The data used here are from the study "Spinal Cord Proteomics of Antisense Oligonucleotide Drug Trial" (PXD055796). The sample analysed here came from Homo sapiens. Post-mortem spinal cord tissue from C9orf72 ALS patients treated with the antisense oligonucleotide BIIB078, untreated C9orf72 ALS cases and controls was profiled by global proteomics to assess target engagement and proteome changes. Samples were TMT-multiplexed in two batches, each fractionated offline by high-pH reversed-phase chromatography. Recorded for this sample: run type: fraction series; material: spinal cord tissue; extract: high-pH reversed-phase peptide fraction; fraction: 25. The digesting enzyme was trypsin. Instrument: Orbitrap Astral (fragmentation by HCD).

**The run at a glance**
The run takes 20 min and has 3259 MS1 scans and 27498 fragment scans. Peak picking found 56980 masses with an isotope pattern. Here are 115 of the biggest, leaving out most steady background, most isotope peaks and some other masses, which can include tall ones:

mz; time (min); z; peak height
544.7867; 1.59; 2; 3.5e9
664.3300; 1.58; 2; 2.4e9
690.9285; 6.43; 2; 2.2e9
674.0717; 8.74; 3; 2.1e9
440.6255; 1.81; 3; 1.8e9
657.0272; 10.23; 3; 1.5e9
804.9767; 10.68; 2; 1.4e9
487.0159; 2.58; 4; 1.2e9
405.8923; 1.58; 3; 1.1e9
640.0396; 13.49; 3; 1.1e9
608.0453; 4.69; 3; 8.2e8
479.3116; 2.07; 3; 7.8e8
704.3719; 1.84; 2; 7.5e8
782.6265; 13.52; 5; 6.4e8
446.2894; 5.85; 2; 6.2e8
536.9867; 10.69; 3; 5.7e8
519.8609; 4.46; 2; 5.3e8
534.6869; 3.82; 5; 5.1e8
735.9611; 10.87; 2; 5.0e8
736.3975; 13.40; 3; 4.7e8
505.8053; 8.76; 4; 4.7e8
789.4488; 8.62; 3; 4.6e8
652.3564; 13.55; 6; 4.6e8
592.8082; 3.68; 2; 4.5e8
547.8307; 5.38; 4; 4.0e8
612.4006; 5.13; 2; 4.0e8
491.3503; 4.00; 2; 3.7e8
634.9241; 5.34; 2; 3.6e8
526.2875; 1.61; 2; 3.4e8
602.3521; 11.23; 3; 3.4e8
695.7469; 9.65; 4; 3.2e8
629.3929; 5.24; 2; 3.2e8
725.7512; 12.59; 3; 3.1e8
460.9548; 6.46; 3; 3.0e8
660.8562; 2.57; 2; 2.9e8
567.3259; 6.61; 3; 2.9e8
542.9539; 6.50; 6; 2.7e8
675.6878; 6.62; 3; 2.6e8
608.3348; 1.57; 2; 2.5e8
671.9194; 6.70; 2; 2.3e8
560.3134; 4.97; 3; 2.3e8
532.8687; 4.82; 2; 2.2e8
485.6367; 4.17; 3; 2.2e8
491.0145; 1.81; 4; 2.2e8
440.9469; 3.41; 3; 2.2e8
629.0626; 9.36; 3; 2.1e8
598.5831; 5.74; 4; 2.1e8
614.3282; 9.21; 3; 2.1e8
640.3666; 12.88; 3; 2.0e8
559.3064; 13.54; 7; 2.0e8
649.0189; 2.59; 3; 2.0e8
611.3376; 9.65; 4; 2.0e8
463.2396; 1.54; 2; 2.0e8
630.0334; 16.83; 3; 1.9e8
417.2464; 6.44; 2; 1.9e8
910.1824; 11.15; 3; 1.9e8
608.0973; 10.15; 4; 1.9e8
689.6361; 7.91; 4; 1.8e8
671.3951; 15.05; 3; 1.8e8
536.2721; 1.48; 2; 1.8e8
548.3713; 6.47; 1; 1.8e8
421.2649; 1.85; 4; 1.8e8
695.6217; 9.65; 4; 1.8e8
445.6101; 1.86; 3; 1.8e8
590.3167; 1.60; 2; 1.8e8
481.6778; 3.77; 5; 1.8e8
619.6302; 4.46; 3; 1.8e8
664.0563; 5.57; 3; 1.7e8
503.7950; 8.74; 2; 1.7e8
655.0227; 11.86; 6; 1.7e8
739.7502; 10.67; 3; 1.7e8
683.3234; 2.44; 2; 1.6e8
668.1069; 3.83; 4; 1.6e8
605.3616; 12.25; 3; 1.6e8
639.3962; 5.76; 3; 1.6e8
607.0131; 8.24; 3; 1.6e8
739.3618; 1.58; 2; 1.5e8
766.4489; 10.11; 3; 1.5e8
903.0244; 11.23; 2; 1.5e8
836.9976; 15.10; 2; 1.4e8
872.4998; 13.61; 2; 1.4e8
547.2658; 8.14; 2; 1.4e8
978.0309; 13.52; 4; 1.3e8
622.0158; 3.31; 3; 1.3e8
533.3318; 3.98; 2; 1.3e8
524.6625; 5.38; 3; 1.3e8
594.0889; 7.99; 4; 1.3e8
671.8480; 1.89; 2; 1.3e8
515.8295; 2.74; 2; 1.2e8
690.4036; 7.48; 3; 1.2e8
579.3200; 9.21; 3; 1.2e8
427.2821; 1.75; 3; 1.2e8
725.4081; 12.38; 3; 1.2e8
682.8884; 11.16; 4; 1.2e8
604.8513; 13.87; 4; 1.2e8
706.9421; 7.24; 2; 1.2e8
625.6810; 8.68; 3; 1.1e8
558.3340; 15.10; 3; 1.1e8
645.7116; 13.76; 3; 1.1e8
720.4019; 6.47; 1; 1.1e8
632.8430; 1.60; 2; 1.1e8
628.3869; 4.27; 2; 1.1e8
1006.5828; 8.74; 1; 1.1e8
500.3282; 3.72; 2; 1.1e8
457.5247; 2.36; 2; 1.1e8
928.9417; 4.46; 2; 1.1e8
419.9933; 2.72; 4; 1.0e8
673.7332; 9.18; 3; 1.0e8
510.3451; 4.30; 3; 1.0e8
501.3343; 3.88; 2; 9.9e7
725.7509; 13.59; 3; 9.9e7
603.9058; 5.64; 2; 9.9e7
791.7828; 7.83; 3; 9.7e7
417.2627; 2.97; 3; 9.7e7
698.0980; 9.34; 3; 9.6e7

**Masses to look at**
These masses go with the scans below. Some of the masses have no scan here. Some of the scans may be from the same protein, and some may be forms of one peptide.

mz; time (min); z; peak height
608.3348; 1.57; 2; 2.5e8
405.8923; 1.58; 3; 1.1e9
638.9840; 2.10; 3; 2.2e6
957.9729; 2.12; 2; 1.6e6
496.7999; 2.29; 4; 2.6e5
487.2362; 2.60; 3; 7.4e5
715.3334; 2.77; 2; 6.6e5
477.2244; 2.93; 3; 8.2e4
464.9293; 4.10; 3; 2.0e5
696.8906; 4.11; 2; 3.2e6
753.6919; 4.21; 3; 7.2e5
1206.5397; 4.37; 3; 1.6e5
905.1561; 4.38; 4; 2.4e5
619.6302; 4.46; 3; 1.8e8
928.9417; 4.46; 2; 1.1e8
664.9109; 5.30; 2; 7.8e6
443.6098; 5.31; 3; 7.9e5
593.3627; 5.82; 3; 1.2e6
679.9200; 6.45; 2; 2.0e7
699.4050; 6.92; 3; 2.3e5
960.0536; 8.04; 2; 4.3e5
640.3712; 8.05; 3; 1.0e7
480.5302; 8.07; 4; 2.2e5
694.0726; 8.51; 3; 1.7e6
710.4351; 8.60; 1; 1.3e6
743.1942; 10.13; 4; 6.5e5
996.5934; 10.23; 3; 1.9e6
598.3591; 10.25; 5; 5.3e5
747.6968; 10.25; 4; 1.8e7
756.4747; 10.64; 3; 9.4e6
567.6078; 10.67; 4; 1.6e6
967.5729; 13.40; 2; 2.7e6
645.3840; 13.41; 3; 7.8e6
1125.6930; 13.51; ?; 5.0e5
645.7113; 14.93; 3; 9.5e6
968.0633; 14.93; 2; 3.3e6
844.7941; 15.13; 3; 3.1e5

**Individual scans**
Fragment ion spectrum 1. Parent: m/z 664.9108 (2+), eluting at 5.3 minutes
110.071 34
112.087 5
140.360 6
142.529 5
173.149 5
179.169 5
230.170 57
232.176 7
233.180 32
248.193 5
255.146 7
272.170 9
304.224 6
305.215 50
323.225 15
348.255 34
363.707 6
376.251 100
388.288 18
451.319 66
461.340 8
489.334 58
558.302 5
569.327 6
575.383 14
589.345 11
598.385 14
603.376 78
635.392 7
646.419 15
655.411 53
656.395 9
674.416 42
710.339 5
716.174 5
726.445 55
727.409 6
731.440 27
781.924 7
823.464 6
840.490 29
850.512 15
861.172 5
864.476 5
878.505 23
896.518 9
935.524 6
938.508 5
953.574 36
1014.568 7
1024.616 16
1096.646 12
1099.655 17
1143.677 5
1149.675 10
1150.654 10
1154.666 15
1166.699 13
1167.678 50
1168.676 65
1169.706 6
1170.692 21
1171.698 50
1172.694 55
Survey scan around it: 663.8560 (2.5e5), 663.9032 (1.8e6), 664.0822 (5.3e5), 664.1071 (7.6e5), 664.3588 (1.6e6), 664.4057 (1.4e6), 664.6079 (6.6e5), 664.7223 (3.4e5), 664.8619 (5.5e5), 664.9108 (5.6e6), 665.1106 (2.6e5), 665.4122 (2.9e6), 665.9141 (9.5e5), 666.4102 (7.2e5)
Peaks accounted for:
ion	m/z
cleaved tag	305.22
a1	348.26
b1	376.25
y1	451.32
a2	461.34
b2	489.33
a3	575.38
y2	598.39
b3	603.38
a4	646.42
y3	655.41
parent-NH3(2+)	656.40
b4	674.42
y4	726.45
b5	731.44
y5-NH3	823.46
y5	840.49
a6	850.51
b6	878.51
y6	953.57
Possible sequences: {"(+304.21)-ALNAGFK(+304.21)": "99%"}
From: Glial fibrillary acidic protein (GFAP, P14136)

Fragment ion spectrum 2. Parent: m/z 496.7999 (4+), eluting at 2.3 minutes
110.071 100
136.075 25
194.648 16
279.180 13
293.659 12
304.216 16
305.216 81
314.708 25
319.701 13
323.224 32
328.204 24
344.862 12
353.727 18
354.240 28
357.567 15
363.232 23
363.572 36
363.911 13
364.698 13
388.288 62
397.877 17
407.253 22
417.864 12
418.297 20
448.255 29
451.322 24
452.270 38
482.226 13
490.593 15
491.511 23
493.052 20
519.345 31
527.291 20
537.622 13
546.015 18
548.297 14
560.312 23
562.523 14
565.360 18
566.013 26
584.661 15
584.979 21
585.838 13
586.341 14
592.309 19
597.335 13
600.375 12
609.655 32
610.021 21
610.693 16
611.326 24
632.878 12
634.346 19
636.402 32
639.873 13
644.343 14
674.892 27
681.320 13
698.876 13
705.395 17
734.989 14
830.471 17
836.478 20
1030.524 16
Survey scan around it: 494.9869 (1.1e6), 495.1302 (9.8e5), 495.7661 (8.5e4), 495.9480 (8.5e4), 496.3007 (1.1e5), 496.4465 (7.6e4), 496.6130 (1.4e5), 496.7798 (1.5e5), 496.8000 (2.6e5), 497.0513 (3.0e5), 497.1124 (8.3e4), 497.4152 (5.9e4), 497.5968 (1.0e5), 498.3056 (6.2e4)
Peaks accounted for:
ion	m/z
immonium H	110.07
b3-H2O(2+)	319.70
b4(3+)	363.57
b5(3+)	407.25
b1	418.30
y1	451.32
b2	519.35
y2	565.36
y3	636.40
b6(2+)	674.89
Possible sequences: {"(+304.21)-LTHK(+304.21)MEANK(+304.21)": "99%"}
From: Stathmin (STMN1, P16949)

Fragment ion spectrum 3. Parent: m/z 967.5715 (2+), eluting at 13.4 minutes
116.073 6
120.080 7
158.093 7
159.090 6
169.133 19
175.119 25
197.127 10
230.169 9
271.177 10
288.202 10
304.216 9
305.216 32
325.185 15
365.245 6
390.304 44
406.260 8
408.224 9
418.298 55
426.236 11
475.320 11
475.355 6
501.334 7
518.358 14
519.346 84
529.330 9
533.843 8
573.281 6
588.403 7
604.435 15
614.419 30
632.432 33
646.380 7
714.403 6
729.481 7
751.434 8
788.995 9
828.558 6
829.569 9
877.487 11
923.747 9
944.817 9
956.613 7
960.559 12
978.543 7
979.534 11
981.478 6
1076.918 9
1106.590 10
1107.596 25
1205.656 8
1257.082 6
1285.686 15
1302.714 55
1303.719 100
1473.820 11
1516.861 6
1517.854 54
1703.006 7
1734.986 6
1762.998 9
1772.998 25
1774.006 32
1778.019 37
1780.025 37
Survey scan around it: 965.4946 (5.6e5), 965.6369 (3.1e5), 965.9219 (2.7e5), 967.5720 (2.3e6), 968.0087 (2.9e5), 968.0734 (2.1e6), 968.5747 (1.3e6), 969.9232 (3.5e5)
Peaks accounted for:
ion	m/z
immonium F	120.08
y1-NH3	158.09
PV-CO internal	169.13
y1	175.12
PV internal	197.13
y2-NH3	271.18
y2	288.20
cleaved tag	305.22
PVQ internal	325.19
a1	390.30
b1	418.30
PVQT internal	426.24
b2-H2O	501.33
b2	519.35
a3	604.44
b3-H2O	614.42
b3	632.43
b4	729.48
b5	828.56
y7	877.49
b6	956.61
y8	978.54
y9	1106.59
y10	1205.66
y11-NH3	1285.69
y11	1302.71
y13	1516.86
Possible sequences: {"(+304.21)-ITIPVQTFSNLQIR": "99%"}
From: Glial fibrillary acidic protein (GFAP, P14136)

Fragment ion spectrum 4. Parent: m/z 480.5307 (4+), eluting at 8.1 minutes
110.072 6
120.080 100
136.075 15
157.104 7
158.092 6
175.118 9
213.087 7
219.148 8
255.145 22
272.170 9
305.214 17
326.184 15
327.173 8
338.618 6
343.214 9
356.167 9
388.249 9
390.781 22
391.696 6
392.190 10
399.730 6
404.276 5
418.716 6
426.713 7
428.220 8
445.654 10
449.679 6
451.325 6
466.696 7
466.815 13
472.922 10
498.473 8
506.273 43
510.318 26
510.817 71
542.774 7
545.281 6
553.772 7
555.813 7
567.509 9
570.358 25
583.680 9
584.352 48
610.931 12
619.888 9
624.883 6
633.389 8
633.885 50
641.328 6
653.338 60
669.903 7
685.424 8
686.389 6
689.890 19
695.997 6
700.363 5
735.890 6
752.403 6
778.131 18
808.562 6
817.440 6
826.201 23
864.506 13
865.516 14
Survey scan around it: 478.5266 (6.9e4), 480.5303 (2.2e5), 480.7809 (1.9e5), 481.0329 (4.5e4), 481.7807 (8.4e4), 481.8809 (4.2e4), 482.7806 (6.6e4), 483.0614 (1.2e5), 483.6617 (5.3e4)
Peaks accounted for:
ion	m/z
immonium F	120.08
immonium Y	136.08
y1-NH3	158.09
y1	175.12
PD internal	213.09
y2-NH3	255.15
y2	272.17
cleaved tag	305.21
y3-NH3	326.18
y5(2+)	327.17
y4	506.27
b4(2+)	510.82
b5(2+)	584.35
b6-H2O(2+)	624.88
b6(2+)	633.89
y5	653.34
y6	752.40
Possible sequences: {"(+304.21)-K(+304.21)APDFVFYAPR": "99%"}
From: Moesin (MSN, P26038) (or a close relative)

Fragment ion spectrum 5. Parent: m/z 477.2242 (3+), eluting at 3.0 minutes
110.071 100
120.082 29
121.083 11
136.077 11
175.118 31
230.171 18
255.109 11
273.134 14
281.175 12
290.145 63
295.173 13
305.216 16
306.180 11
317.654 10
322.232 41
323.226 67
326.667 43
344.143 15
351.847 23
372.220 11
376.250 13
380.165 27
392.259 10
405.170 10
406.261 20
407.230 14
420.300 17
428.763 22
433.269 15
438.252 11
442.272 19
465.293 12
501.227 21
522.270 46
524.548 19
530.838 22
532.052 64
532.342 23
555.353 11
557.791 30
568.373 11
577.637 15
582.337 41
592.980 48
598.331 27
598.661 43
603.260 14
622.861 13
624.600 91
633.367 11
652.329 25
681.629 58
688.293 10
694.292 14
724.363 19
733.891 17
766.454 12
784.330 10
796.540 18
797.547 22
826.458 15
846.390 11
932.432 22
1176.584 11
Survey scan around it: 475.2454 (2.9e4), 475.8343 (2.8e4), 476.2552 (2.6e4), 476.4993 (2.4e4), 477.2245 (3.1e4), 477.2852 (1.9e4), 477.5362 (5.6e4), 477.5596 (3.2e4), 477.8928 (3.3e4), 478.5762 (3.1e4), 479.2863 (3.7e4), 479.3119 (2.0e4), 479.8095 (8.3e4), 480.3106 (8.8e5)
Peaks accounted for:
ion	m/z
y1	175.12
y2	290.15
cleaved tag	305.22
b1	376.25
y3	405.17
y4-NH3	501.23
b3	652.33
Possible sequences: {"(+304.21)-AEM(+15.99)MELN(+0.98)DR": "40%", "none of these": "60%"}
From: Glial fibrillary acidic protein (GFAP, P14136), if the peptide is right

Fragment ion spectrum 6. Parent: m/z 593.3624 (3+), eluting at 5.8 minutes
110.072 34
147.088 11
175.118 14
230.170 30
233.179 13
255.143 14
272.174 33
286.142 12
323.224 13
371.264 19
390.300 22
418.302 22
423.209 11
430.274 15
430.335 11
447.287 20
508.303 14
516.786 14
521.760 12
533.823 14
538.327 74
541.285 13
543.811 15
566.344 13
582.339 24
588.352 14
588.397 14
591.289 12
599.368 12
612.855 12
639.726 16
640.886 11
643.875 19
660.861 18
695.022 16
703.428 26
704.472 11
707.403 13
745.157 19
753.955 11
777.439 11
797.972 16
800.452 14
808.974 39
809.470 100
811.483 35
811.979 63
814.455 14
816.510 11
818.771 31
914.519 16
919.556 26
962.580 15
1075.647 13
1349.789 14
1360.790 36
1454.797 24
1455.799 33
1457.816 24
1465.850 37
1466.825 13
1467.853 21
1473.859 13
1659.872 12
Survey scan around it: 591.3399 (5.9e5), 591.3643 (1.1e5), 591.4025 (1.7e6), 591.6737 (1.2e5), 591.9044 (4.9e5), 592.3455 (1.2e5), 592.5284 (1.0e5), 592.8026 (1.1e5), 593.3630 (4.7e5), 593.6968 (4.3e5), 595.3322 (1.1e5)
Peaks accounted for:
ion	m/z
y1	175.12
y2-NH3	255.14
y2	272.17
a1	390.30
b1	418.30
y7(2+)	538.33
b3	588.40
y9-NH3(2+)	643.88
b4	703.43
y3	704.47
b9(2+)	753.96
b5	816.51
y6	962.58
y7	1075.65
y10	1360.79
Possible sequences: {"(+304.21)-IGLDLSNGK(+304.21)PR": "99%"}
From: T-complex protein 1 subunit alpha (TCP1, P17987)

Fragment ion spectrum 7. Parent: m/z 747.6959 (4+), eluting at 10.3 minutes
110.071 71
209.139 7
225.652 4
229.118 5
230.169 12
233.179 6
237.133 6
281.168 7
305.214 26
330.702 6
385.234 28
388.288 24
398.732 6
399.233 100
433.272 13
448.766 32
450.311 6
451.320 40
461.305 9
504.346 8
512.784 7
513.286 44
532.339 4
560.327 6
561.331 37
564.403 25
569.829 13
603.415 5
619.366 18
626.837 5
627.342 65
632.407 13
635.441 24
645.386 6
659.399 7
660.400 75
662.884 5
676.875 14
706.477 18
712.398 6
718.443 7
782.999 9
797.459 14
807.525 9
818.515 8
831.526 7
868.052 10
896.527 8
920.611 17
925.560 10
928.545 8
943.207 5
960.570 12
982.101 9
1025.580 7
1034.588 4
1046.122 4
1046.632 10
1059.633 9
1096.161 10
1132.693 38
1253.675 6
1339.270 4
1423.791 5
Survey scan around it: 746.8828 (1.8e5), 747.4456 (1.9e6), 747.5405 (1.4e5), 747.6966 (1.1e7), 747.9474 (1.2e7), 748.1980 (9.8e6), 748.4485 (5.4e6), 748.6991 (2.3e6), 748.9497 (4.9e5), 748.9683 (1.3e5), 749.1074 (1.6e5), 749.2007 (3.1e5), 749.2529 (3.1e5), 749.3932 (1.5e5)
Peaks accounted for:
ion	m/z
immonium H	110.07
VH-CO internal	209.14
VE internal	229.12
VH internal	237.13
cleaved tag	305.21
b4(2+)	399.23
b1	433.27
b5(2+)	448.77
y1	451.32
AK(+304.21) internal	504.35
b6(2+)	513.29
b2	561.33
y2	564.40
b7(2+)	569.83
VAK(+304.21) internal	603.42
b11(3+)	619.37
b8(2+)	627.34
a3	632.41
y3	635.44
K(+304.21)PD internal	645.39
b3	660.40
b9(2+)	676.88
y4	706.48
b10(2+)	712.40
DVAK(+304.21) internal	718.44
y9(2+)	783.00
b4	797.46
y5	807.53
y10(2+)	818.52
y11(2+)	868.05
b5	896.53
y6	920.61
y12(2+)	925.56
b11(2+)	928.55
y13(2+)	982.10
b13(2+)	1034.59
y14(2+)	1046.63
y15(2+)	1096.16
y8	1132.69
b8	1253.68
b10	1423.79
Possible sequences: {"(+304.21)-QQVHVELDVAK(+304.21)PDLTAALK(+304.21)": "99%"}
From: Glial fibrillary acidic protein (GFAP, P14136)

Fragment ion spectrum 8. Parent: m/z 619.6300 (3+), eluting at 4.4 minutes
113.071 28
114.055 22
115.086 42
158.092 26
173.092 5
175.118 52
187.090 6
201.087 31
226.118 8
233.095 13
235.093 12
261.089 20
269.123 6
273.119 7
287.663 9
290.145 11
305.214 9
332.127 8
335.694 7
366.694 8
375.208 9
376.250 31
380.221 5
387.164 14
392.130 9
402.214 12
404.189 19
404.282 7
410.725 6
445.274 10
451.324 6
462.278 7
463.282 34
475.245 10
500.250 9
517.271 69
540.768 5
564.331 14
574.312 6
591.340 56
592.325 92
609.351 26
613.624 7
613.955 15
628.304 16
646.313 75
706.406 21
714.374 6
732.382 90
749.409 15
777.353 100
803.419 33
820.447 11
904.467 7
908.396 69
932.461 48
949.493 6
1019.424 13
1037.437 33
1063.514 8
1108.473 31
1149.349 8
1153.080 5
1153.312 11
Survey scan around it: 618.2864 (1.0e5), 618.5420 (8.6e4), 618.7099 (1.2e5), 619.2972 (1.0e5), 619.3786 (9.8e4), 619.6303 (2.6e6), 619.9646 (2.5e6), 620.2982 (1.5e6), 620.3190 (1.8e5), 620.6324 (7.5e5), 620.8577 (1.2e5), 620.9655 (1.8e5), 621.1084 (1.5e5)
Peaks accounted for:
ion	m/z
y1-NH3	158.09
AE-CO internal	173.09
y1	175.12
AE internal	201.09
EM-CO internal	233.10
EM internal	261.09
y2-NH3	273.12
y2	290.15
cleaved tag	305.21
AEM internal	332.13
b4-NH3(2+)	366.69
b4(2+)	375.21
b1	376.25
y3-NH3	387.16
EMM internal	392.13
b5-NH3(2+)	402.21
y3	404.19
b5(2+)	410.73
b2-H2O	445.27
b2	463.28
b6(2+)	475.25
y4-NH3	500.25
y4	517.27
b7(2+)	540.77
a3	564.33
b3-H2O	574.31
b3	592.33
parent-H2O(3+)	613.62
parent-NH3(3+)	613.96
y5-H2O	628.30
y5	646.31
b4-NH3	732.38
b4	749.41
y6	777.35
b5-NH3	803.42
b5	820.45
y7	908.40
b6-NH3	932.46
b6	949.49
y8-H2O	1019.42
y8	1037.44
y9	1108.47
Possible sequences: {"(+304.21)-ASER(+0.98)AEMMELNDR": "90%"}
From: Glial fibrillary acidic protein (GFAP, P14136)

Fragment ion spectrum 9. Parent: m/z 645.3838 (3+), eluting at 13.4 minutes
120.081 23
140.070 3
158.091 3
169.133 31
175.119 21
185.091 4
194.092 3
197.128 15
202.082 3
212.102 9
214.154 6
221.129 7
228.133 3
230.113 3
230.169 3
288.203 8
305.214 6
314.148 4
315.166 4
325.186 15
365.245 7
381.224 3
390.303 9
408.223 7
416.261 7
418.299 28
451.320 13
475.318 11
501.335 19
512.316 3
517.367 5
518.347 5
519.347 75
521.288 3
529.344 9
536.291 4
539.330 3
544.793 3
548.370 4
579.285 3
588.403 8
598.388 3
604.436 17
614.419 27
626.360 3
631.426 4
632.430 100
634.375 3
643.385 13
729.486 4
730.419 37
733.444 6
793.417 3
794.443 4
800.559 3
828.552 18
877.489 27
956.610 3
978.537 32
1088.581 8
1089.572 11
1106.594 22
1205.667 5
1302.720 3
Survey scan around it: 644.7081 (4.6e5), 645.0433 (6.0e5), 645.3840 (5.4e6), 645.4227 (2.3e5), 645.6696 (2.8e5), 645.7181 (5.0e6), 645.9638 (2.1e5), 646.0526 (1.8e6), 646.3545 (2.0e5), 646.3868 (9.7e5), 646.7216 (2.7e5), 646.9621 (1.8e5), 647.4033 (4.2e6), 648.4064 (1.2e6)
The same neutral mass as scan 3, in a different charge state and at about the same time. Recurring here: scan 3's b6, y1, y2, y7, y8, y9, y10 and y11.
Peaks accounted for:
ion	m/z
immonium F	120.08
y1-NH3	158.09
PV-CO internal	169.13
y1	175.12
PV internal	197.13
SN internal	202.08
QT-H2O internal	212.10
VQ internal	228.13
QT internal	230.11
y2	288.20
cleaved tag	305.21
SNL internal	315.17
PVQ internal	325.19
a1	390.30
y3	416.26
b1	418.30
b2-H2O	501.34
y4-NH3	512.32
b2	519.35
y4	529.34
y9-H2O(2+)	544.79
a3	604.44
b3-H2O	614.42
y5-NH3	626.36
b3	632.43
y5	643.39
b4	729.49
y6	730.42
a5	800.56
b5	828.55
y7	877.49
b6	956.61
y8	978.54
y9-H2O	1088.58
y9-NH3	1089.57
y9	1106.59
y10	1205.67
y11	1302.72
Possible sequences: {"(+304.21)-ITIPVQTFSNLQIR": "99%"}
From: Glial fibrillary acidic protein (GFAP, P14136)

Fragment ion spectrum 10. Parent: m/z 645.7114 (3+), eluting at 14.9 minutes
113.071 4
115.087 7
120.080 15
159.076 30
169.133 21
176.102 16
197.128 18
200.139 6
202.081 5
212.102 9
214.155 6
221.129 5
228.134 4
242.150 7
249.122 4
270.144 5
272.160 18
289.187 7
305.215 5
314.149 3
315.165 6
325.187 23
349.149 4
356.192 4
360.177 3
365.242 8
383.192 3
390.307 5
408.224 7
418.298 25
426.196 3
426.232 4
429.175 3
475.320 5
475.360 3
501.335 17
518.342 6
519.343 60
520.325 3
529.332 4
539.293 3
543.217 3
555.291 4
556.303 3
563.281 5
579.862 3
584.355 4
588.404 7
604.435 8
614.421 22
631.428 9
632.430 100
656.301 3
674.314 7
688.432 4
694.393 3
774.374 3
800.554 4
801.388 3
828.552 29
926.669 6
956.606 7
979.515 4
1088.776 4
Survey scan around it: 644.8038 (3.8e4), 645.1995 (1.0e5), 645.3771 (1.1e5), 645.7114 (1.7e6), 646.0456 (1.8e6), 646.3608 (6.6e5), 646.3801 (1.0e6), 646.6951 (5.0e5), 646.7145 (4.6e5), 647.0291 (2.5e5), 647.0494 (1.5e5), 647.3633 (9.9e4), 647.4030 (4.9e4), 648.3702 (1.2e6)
Against scan 9, this peptide measures about 0.98 Da heavier. Recurring here: that scan's b1, b2, b3, b5 and b6. Moved by the same mass: scan 9's y1 to 176.10, y2 to 289.19, y8 to 979.52.
Peaks accounted for:
ion	m/z
immonium F	120.08
y1-NH3	159.08
PV-CO internal	169.13
y1	176.10
PV internal	197.13
VQ-CO internal	200.14
SN internal	202.08
LQ-CO internal	214.16
TF-CO internal	221.13
VQ internal	228.13
LQ internal	242.15
TF internal	249.12
y2-NH3	272.16
y2	289.19
cleaved tag	305.22
SNL internal	315.17
PVQ internal	325.19
FSN internal	349.15
NLQ internal	356.19
a1	390.31
b1	418.30
PVQT internal	426.23
b2-H2O	501.34
b2	519.34
a3	604.44
b3-H2O	614.42
b3	632.43
a5	800.55
b5	828.55
b6	956.61
y8	979.52
Possible sequences: {"(+304.21)-ITIPVQTFSNLQIR(+0.98)": "90%"}
From: Glial fibrillary acidic protein (GFAP, P14136)

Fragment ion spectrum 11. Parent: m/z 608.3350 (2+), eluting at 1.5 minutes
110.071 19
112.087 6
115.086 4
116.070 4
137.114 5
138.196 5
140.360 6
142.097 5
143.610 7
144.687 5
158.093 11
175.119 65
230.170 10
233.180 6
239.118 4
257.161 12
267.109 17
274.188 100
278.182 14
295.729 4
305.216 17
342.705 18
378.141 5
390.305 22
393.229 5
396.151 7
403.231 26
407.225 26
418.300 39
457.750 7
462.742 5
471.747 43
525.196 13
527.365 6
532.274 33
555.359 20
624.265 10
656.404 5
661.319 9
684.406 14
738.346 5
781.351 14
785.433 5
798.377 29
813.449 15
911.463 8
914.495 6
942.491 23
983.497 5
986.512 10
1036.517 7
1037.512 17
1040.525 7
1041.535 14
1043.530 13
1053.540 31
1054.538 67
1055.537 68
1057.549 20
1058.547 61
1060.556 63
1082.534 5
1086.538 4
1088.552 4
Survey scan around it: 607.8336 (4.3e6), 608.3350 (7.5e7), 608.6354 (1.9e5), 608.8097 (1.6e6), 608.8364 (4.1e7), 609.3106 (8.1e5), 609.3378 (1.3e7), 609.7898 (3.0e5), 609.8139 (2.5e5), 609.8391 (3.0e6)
Peaks accounted for:
ion	m/z
immonium H	110.07
immonium R-NH3	112.09
y1-NH3	158.09
y1	175.12
y2-NH3	257.16
HE internal	267.11
y2	274.19
cleaved tag	305.22
HEE-H2O internal	378.14
a1	390.31
HEE internal	396.15
y3	403.23
b4(2+)	407.23
b1	418.30
b5-H2O(2+)	462.74
b5(2+)	471.75
HEEE internal	525.20
a2	527.37
y4	532.27
b2	555.36
a3	656.40
y5	661.32
b3	684.41
y6-NH3	781.35
y6	798.38
b4	813.45
a5	914.50
b5	942.49
Possible sequences: {"(+304.21)-IHEEEVR": "99%"}
From: Glial fibrillary acidic protein (GFAP, P14136)

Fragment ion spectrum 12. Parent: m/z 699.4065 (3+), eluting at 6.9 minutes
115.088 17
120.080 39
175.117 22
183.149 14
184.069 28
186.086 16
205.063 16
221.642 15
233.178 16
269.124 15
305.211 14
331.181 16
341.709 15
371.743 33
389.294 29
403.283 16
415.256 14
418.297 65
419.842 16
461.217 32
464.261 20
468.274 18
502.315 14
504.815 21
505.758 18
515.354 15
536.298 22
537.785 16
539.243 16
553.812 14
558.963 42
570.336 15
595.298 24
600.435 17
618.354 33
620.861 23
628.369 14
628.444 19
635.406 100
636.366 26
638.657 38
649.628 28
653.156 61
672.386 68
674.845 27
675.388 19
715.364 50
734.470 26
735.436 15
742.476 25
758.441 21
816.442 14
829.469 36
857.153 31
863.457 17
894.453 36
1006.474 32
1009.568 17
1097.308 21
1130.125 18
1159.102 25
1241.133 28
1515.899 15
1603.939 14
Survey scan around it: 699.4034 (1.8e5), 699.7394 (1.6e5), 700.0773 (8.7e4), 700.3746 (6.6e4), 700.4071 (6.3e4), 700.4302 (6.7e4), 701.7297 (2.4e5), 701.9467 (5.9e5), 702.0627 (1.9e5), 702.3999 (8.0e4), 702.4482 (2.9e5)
Peaks accounted for:
ion	m/z
b1	418.30
b2	515.35
b8-H2O(2+)	570.34
a3	600.44
b3	628.44
y3	635.41
b10-H2O(2+)	672.39
y4	734.47
b4	742.48
y7	1009.57
Possible sequences: {"(+304.21)-LPINSTRAGM(+15.99)VPSK(+304.21) picked at isotope +1": "90%"}
From: Mitochondrial antiviral-signaling protein (MAVS, Q7Z434)

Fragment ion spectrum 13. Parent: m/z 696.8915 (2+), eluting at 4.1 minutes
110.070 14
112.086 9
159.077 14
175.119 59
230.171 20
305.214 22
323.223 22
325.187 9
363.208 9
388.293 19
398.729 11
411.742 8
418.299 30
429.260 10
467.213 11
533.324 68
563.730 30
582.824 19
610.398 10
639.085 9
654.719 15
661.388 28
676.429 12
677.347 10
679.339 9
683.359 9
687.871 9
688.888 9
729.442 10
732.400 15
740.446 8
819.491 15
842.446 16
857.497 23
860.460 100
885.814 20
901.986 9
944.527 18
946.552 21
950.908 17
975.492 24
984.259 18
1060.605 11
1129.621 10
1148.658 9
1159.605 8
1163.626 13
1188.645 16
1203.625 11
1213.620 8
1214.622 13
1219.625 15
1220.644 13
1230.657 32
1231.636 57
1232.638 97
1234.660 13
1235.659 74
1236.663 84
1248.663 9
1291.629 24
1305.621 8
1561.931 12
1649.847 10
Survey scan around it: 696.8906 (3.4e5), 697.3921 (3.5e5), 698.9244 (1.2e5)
Peaks accounted for:
ion	m/z
immonium R-NH3	112.09
y1	175.12
cleaved tag	305.21
b1	418.30
b2	533.32
b3	661.39
y7	732.40
y8-H2O	842.45
b5-H2O	857.50
y8	860.46
b6	946.55
y9	975.49
b7	1060.61
b8-H2O	1129.62
Possible sequences: {"(+304.21)-LDQLTANSAR": "99%"}
From: Glial fibrillary acidic protein (GFAP, P14136)

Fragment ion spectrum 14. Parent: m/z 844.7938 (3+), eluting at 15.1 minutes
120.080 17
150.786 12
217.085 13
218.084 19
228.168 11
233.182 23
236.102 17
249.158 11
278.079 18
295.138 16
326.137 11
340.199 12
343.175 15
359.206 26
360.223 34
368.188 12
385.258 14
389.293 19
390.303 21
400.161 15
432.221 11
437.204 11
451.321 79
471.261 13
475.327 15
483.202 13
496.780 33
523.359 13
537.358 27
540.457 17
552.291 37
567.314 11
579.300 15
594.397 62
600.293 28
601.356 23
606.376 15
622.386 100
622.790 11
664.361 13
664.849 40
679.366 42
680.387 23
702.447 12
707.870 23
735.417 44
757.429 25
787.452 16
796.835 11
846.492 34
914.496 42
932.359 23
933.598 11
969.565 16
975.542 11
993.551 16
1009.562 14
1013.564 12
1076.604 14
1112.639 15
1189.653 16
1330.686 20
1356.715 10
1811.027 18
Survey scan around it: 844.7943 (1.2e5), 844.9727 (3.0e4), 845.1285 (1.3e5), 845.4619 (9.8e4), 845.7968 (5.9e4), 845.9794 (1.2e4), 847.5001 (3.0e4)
Peaks accounted for:
ion	m/z
immonium F	120.08
a1	390.30
y1	451.32
b2	475.33
a3	594.40
b3	622.39
y3	680.39
y5	914.50
y6-H2O	1009.56
Possible sequences: {"(+304.21)-IGFPWSEIRN(+0.98)ISFNDK(+304.21)": "40%", "none of these": "60%"}
From: Moesin (MSN, P26038) (or a close relative), if the peptide is right

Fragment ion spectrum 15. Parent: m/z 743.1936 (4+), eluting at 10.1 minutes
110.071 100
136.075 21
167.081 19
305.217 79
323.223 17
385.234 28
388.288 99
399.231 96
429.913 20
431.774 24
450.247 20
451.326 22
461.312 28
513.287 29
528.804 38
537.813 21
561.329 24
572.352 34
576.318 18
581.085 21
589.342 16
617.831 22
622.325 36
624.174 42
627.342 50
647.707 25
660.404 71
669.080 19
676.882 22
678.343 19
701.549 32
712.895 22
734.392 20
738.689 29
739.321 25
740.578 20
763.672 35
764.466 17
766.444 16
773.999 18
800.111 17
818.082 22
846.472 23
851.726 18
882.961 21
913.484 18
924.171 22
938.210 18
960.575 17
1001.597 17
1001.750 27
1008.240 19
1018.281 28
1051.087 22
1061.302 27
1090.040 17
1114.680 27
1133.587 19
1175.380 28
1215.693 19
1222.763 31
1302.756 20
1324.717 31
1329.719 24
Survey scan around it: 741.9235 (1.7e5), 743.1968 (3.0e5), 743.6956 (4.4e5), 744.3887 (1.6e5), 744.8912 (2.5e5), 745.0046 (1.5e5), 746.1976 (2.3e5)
Peaks accounted for:
ion	m/z
immonium H	110.07
cleaved tag	305.22
b4(2+)	399.23
y1	451.33
b6(2+)	513.29
b2	561.33
b8(2+)	627.34
b3	660.40
b9(2+)	676.88
parent-H2O(4+)	738.69
y9(2+)	774.00
y8	1114.68
Possible sequences: {"(+304.21)-QQVHVELDVAK(+304.21)PDLT(-18.01)AALK(+304.21)": "45%", "(+304.21)-QQVHVELDVAK(+304.21)PD(-18.01)LTAALK(+304.21)": "40%", "none of these": "15%"}
Too few site-determining ions to place the modification firmly.
From: Glial fibrillary acidic protein (GFAP, P14136)

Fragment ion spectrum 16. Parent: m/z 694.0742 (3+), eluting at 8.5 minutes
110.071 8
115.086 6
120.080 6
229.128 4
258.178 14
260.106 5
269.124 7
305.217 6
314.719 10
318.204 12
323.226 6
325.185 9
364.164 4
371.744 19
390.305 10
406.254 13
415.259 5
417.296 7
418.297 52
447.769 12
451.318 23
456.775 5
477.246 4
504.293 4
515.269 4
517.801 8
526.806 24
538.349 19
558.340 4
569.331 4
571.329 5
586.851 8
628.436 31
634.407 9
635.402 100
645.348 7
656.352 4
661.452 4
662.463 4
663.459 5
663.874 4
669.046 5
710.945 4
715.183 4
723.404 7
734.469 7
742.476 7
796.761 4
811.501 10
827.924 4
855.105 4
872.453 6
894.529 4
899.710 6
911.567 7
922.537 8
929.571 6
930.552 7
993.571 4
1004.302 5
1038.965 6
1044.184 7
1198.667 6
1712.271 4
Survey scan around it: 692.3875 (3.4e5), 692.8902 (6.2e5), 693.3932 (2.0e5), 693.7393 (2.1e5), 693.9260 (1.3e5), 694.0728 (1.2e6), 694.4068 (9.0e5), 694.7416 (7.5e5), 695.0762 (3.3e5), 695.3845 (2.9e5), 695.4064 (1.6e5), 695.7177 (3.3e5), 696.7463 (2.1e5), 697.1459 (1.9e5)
Peaks accounted for:
ion	m/z
AGM internal	260.11
y3(2+)	318.20
PIN internal	325.19
a1	390.31
b1	418.30
y1	451.32
y2	538.35
b3	628.44
y3	635.40
y4	734.47
b4	742.48
b5-H2O	811.50
y6	922.54
b6	930.55
y7	993.57
Possible sequences: {"(+304.21)-LPINSTRAGMVPSK(+304.21) picked at isotope +1": "85%", "none of these": "15%"}
From: Mitochondrial antiviral-signaling protein (MAVS, Q7Z434)

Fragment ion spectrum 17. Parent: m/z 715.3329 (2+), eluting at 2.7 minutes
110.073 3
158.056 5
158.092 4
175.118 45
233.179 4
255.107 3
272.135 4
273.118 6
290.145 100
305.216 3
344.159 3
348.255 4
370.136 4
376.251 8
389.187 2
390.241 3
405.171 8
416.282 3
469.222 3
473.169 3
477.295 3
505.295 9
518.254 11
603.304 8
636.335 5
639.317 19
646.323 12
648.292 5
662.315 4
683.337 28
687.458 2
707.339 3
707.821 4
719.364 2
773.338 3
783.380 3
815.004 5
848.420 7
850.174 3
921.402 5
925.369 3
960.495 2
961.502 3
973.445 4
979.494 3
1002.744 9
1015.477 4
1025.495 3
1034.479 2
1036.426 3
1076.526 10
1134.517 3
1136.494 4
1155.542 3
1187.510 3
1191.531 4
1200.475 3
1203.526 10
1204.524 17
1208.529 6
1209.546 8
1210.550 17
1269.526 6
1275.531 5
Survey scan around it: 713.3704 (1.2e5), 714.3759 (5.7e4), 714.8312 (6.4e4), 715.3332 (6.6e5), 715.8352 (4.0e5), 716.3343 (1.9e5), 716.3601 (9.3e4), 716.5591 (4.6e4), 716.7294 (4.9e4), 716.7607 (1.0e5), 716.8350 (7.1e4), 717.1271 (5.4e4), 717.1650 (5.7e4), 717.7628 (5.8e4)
Relative to scan 8, this peptide measures about 427.22 Da lighter. Recurring here: that scan's b1, y1 and y2.
Peaks accounted for:
ion	m/z
y1-NH3	158.09
y1	175.12
y2-H2O	272.14
y2-NH3	273.12
y2	290.15
cleaved tag	305.22
a1	348.26
b1	376.25
y3	405.17
a2	477.30
b2	505.30
y4	518.25
b3	636.34
parent-CH4SO(2+)	683.34
b4	783.38
y7	925.37
b6-CH4SO	961.50
b6	1025.50
b7-CH4SO	1076.53
Possible sequences: {"(+304.21)-AEMM(+15.99)ELN(+0.98)DR": "95%"}
From: Glial fibrillary acidic protein (GFAP, P14136)

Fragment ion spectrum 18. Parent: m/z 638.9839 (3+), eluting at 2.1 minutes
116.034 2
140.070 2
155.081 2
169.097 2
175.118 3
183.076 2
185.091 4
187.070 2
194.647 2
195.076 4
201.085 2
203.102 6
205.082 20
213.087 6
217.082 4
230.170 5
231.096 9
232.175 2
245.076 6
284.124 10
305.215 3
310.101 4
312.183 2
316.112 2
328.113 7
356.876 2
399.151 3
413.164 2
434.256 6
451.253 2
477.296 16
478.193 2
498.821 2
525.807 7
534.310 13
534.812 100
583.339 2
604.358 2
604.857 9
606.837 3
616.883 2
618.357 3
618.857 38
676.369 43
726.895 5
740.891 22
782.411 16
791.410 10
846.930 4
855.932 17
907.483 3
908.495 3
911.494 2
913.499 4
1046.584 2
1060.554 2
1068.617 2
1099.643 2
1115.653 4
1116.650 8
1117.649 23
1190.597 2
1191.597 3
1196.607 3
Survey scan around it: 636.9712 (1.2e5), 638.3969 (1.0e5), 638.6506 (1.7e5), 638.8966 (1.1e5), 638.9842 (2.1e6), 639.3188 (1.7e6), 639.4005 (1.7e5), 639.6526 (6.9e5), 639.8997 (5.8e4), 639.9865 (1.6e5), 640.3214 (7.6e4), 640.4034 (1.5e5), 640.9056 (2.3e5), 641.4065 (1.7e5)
Peaks accounted for:
ion	m/z
y1-H2O	116.03
PA internal	169.10
EA-H2O internal	183.08
DP-CO internal	185.09
y2-H2O	187.07
EA internal	201.09
ET-CO internal	203.10
y2	205.08
DP internal	213.09
DE-CO internal	217.08
ET internal	231.10
DE internal	245.08
DPA internal	284.12
cleaved tag	305.22
y3-H2O	316.11
DPAD internal	399.15
PADE internal	413.16
b1	434.26
b3(2+)	477.30
b4-H2O(2+)	525.81
b4(2+)	534.81
b5(2+)	583.34
b6(2+)	618.86
b7(2+)	676.37
b8(2+)	740.89
b9-H2O(2+)	782.41
b9(2+)	791.41
b10-H2O(2+)	846.93
b10(2+)	855.93
b4	1068.62
Possible sequences: {"(+304.21)-ESK(+304.21)DPADETEAD": "99%"}
From: Stathmin (STMN1, P16949)

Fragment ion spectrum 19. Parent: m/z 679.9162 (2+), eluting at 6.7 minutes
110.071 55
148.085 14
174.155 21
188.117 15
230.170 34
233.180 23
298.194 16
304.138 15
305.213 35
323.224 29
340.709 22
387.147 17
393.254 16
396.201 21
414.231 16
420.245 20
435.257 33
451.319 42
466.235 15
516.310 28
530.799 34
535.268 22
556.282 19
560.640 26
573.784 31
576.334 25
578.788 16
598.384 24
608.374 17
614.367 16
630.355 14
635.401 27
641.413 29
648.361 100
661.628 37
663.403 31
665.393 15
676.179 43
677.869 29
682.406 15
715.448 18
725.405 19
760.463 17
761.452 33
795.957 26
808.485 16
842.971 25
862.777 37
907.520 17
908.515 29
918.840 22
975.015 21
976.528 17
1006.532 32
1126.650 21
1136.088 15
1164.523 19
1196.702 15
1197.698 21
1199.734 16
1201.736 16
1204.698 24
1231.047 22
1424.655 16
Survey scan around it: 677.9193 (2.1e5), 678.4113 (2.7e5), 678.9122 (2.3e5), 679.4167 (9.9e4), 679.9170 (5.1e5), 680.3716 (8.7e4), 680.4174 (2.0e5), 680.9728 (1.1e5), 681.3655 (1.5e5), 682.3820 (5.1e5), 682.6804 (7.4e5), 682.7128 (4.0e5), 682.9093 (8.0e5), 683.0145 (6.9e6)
Peaks accounted for: -
Possible sequences: unidentified

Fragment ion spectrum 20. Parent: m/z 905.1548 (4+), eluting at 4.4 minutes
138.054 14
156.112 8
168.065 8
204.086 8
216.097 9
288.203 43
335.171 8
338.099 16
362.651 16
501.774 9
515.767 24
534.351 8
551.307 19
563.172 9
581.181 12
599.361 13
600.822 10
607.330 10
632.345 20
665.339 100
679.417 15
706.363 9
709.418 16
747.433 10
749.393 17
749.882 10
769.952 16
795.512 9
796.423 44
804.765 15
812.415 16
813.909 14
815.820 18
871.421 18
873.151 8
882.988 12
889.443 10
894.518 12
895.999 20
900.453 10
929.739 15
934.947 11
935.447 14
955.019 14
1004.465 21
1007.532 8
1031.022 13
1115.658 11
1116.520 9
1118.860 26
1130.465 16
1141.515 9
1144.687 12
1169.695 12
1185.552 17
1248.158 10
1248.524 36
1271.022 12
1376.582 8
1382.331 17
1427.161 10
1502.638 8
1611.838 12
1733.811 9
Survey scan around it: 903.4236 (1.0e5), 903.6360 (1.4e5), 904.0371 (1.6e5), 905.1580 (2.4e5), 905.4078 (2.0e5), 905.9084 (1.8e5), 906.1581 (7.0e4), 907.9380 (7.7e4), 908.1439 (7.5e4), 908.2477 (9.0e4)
Peaks accounted for:
ion	m/z
y2	288.20
b7(2+)	515.77
b9(2+)	600.82
y6	632.35
b10(2+)	665.34
b12(2+)	749.39
b5	796.42
b13(2+)	813.91
y9-H2O	871.42
y9	889.44
b15(2+)	935.45
y10	1004.47
b19(2+)	1185.55
y12	1248.52
y13	1376.58
Possible sequences: {"(+304.21)-TAMSTPHVAEPAENEQDEQDEN(+0.98)GAEASADLR": "90%"}
From: Moesin (MSN, P26038)

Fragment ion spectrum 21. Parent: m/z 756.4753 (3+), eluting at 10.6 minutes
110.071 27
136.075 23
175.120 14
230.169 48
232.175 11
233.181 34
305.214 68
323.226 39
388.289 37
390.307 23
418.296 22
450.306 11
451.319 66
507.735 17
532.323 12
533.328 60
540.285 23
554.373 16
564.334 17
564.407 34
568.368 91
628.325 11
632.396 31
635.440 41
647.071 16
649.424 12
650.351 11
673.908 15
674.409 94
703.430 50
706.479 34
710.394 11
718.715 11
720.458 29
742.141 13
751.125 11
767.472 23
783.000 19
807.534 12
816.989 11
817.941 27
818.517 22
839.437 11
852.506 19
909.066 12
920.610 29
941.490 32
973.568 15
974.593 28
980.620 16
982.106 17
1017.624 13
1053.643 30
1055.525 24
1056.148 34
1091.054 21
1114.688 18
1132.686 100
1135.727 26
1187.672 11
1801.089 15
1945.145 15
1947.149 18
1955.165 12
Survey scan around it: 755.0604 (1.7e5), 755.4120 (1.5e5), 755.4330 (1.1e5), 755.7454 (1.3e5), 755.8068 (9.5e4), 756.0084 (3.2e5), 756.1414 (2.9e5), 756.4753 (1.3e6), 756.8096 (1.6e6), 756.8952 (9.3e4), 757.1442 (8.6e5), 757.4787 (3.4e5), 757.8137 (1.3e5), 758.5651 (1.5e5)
Relative to scan 7, this peptide measures about 720.35 Da lighter. Shared peaks include that scan's y2, y3, y4, y5, y6, y8, y9(2+) and y10(2+). Moved by the same mass, divided by the ion's charge: scan 7's b8 to 533.33 (b2 here), b10 to 703.43 (b4 here), b11(2+) to 568.37 (b5(2+) here), b13(2+) to 674.41 (b7(2+) here).
Peaks accounted for:
ion	m/z
cleaved tag	305.21
a1	390.31
b1	418.30
y1	451.32
b2	533.33
y2	564.41
b5(2+)	568.37
b3	632.40
y3	635.44
b7(2+)	674.41
b4	703.43
y4	706.48
y9(2+)	783.00
y5	807.53
b10(2+)	816.99
y10(2+)	818.52
b11(2+)	852.51
b12(2+)	909.07
y6	920.61
y7-H2O	1017.62
y8-H2O	1114.69
y8	1132.69
b5	1135.73
Possible sequences: {"(+304.21)-LDVAK(+304.21)PDLTAALK(+304.21)": "99%"}
From: Glial fibrillary acidic protein (GFAP, P14136)

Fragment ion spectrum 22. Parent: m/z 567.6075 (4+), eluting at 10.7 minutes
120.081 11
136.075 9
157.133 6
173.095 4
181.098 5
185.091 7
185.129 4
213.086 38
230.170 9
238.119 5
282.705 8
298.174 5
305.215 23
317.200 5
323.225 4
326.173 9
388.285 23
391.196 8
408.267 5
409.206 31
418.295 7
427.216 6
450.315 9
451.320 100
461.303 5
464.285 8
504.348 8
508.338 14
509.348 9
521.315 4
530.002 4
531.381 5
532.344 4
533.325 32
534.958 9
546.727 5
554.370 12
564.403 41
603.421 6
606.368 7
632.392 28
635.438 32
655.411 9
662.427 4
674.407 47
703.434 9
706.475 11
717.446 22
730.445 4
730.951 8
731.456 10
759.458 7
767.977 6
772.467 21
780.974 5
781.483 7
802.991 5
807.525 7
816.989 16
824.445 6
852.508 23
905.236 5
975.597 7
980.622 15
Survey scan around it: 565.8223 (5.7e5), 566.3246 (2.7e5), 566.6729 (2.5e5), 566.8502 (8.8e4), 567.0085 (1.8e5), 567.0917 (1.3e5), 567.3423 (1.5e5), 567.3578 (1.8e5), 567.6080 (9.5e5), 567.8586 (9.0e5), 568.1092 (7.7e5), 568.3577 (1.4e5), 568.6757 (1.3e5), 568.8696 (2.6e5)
The same neutral mass as scan 21, at another charge and at about the same time. Shared peaks include scan 21's b7(2+), b10(2+), b11(2+), y1, y2, y3, y4 and y5.
Peaks accounted for:
ion	m/z
AL-CO internal	157.13
PD-CO internal	185.09
AL internal	185.13
PD internal	213.09
y2(2+)	282.71
cleaved tag	305.22
PDL internal	326.17
b1	418.30
PDLT internal	427.22
y1	451.32
AK(+304.21) internal	504.35
b2	533.33
y2	564.40
b3	632.39
y3	635.44
b7(2+)	674.41
b4	703.43
y4	706.48
b8(2+)	730.95
b8(2+)+i	731.46
b9-H2O(2+)	772.47
b9(2+)	781.48
y5	807.53
b10(2+)	816.99
b11(2+)	852.51
Possible sequences: {"(+304.21)-LDVAK(+304.21)PDLTAALK(+304.21)": "99%"}
From: Glial fibrillary acidic protein (GFAP, P14136)

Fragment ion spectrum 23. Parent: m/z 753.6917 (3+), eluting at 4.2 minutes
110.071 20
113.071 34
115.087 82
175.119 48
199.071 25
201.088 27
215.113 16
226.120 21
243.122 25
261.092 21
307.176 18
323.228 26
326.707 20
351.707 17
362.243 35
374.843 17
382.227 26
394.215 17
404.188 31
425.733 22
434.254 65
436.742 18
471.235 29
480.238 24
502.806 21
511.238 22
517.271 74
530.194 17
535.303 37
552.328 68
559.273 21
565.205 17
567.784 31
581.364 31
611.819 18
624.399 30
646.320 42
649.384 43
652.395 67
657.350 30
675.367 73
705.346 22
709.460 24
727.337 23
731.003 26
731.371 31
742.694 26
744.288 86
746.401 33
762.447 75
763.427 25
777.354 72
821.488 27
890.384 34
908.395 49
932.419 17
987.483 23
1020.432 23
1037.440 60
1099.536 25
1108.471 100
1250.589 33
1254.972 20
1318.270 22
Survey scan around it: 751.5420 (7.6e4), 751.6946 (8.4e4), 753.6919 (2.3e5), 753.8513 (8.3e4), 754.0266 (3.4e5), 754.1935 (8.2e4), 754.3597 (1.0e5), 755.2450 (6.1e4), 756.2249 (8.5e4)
Peaks accounted for:
ion	m/z
y1	175.12
y3	404.19
b1	434.25
y4	517.27
b2	535.30
y5	646.32
b4	762.45
y6	777.35
Possible sequences: {"(+304.21)-ETRASERAEM(+15.99)MELNDR picked at isotope +1": "75%", "(+304.21)-ETRASERAEMM(+15.99)ELNDR picked at isotope +1": "15%"}
Too few site-determining ions to place the modification firmly.
From: Glial fibrillary acidic protein (GFAP, P14136)

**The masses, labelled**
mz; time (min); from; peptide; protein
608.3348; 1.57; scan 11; (+304.21)-IHEEEVR; GFAP
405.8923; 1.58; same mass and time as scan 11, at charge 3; (+304.21)-IHEEEVR; GFAP
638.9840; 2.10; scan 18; (+304.21)-ESK(+304.21)DPADETEAD; STMN1
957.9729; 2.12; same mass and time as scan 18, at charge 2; (+304.21)-ESK(+304.21)DPADETEAD; STMN1
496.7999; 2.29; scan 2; (+304.21)-LTHK(+304.21)MEANK(+304.21); STMN1
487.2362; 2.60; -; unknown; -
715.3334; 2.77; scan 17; (+304.21)-AEMM(+15.99)ELN(+0.98)DR; GFAP
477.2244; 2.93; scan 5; (+304.21)-AEM(+15.99)MELN(+0.98)DR (only a guess); GFAP, if the peptide is right
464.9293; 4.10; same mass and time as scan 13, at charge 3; (+304.21)-LDQLTANSAR; GFAP
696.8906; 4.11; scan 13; (+304.21)-LDQLTANSAR; GFAP
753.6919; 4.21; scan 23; (+304.21)-ETRASERAEM(+15.99)MELNDR picked at isotope +1 (site uncertain); GFAP
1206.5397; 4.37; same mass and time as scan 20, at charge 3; (+304.21)-TAMSTPHVAEPAENEQDEQDEN(+0.98)GAEASADLR; MSN
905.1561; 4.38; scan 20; (+304.21)-TAMSTPHVAEPAENEQDEQDEN(+0.98)GAEASADLR; MSN
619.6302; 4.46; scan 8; (+304.21)-ASER(+0.98)AEMMELNDR; GFAP
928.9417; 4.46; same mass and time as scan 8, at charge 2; (+304.21)-ASER(+0.98)AEMMELNDR; GFAP
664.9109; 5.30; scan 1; (+304.21)-ALNAGFK(+304.21); GFAP
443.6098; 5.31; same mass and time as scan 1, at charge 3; (+304.21)-ALNAGFK(+304.21); GFAP
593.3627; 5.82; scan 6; (+304.21)-IGLDLSNGK(+304.21)PR; TCP1
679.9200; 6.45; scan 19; unknown; -
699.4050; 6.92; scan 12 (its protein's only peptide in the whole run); (+304.21)-LPINSTRAGM(+15.99)VPSK(+304.21) picked at isotope +1; MAVS (rests on one peptide)
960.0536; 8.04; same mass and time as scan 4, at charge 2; (+304.21)-K(+304.21)APDFVFYAPR; MSN (or a close relative)
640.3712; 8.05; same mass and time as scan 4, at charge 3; (+304.21)-K(+304.21)APDFVFYAPR; MSN (or a close relative)
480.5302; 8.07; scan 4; (+304.21)-K(+304.21)APDFVFYAPR; MSN (or a close relative)
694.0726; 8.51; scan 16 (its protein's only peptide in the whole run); (+304.21)-LPINSTRAGMVPSK(+304.21) picked at isotope +1; MAVS (rests on one peptide)
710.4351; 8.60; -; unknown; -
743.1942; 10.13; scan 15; (+304.21)-QQVHVELDVAK(+304.21)PDLT(-18.01)AALK(+304.21) (site uncertain); GFAP
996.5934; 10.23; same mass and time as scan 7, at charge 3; (+304.21)-QQVHVELDVAK(+304.21)PDLTAALK(+304.21); GFAP
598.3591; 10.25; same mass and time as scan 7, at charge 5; (+304.21)-QQVHVELDVAK(+304.21)PDLTAALK(+304.21); GFAP
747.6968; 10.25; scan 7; (+304.21)-QQVHVELDVAK(+304.21)PDLTAALK(+304.21); GFAP
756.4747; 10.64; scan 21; (+304.21)-LDVAK(+304.21)PDLTAALK(+304.21); GFAP
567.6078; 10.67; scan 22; (+304.21)-LDVAK(+304.21)PDLTAALK(+304.21); GFAP
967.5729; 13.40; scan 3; (+304.21)-ITIPVQTFSNLQIR; GFAP
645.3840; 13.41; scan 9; (+304.21)-ITIPVQTFSNLQIR; GFAP
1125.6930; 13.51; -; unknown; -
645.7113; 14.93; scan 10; (+304.21)-ITIPVQTFSNLQIR(+0.98); GFAP
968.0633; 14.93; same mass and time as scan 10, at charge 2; (+304.21)-ITIPVQTFSNLQIR(+0.98); GFAP
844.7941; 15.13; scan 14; (+304.21)-IGFPWSEIRN(+0.98)ISFNDK(+304.21) (only a guess); MSN (or a close relative), if the peptide is right

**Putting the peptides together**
- Scans 1, 3, 7, 8, 9, 10, 11, 13, 15, 17, 21, 22 and 23: 9 peptides of Glial fibrillary acidic protein (GFAP, P14136). These scans cover residues 57-79, 127-136, 203-209, 218-236 and 377-390 of its 432 residues. Scan 5 may belong here too.
- Scans 2 and 18: 2 peptides of Stathmin (STMN1, P16949). These scans cover residues 101-109 and 138-149 of its 149 residues.
- Scans 4 and 20: 2 peptides of Moesin (MSN, P26038). These scans cover residues 263-273 and 465-495 of its 577 residues. 1 of the peptides could also come from a close relative. Scan 14 may belong here too.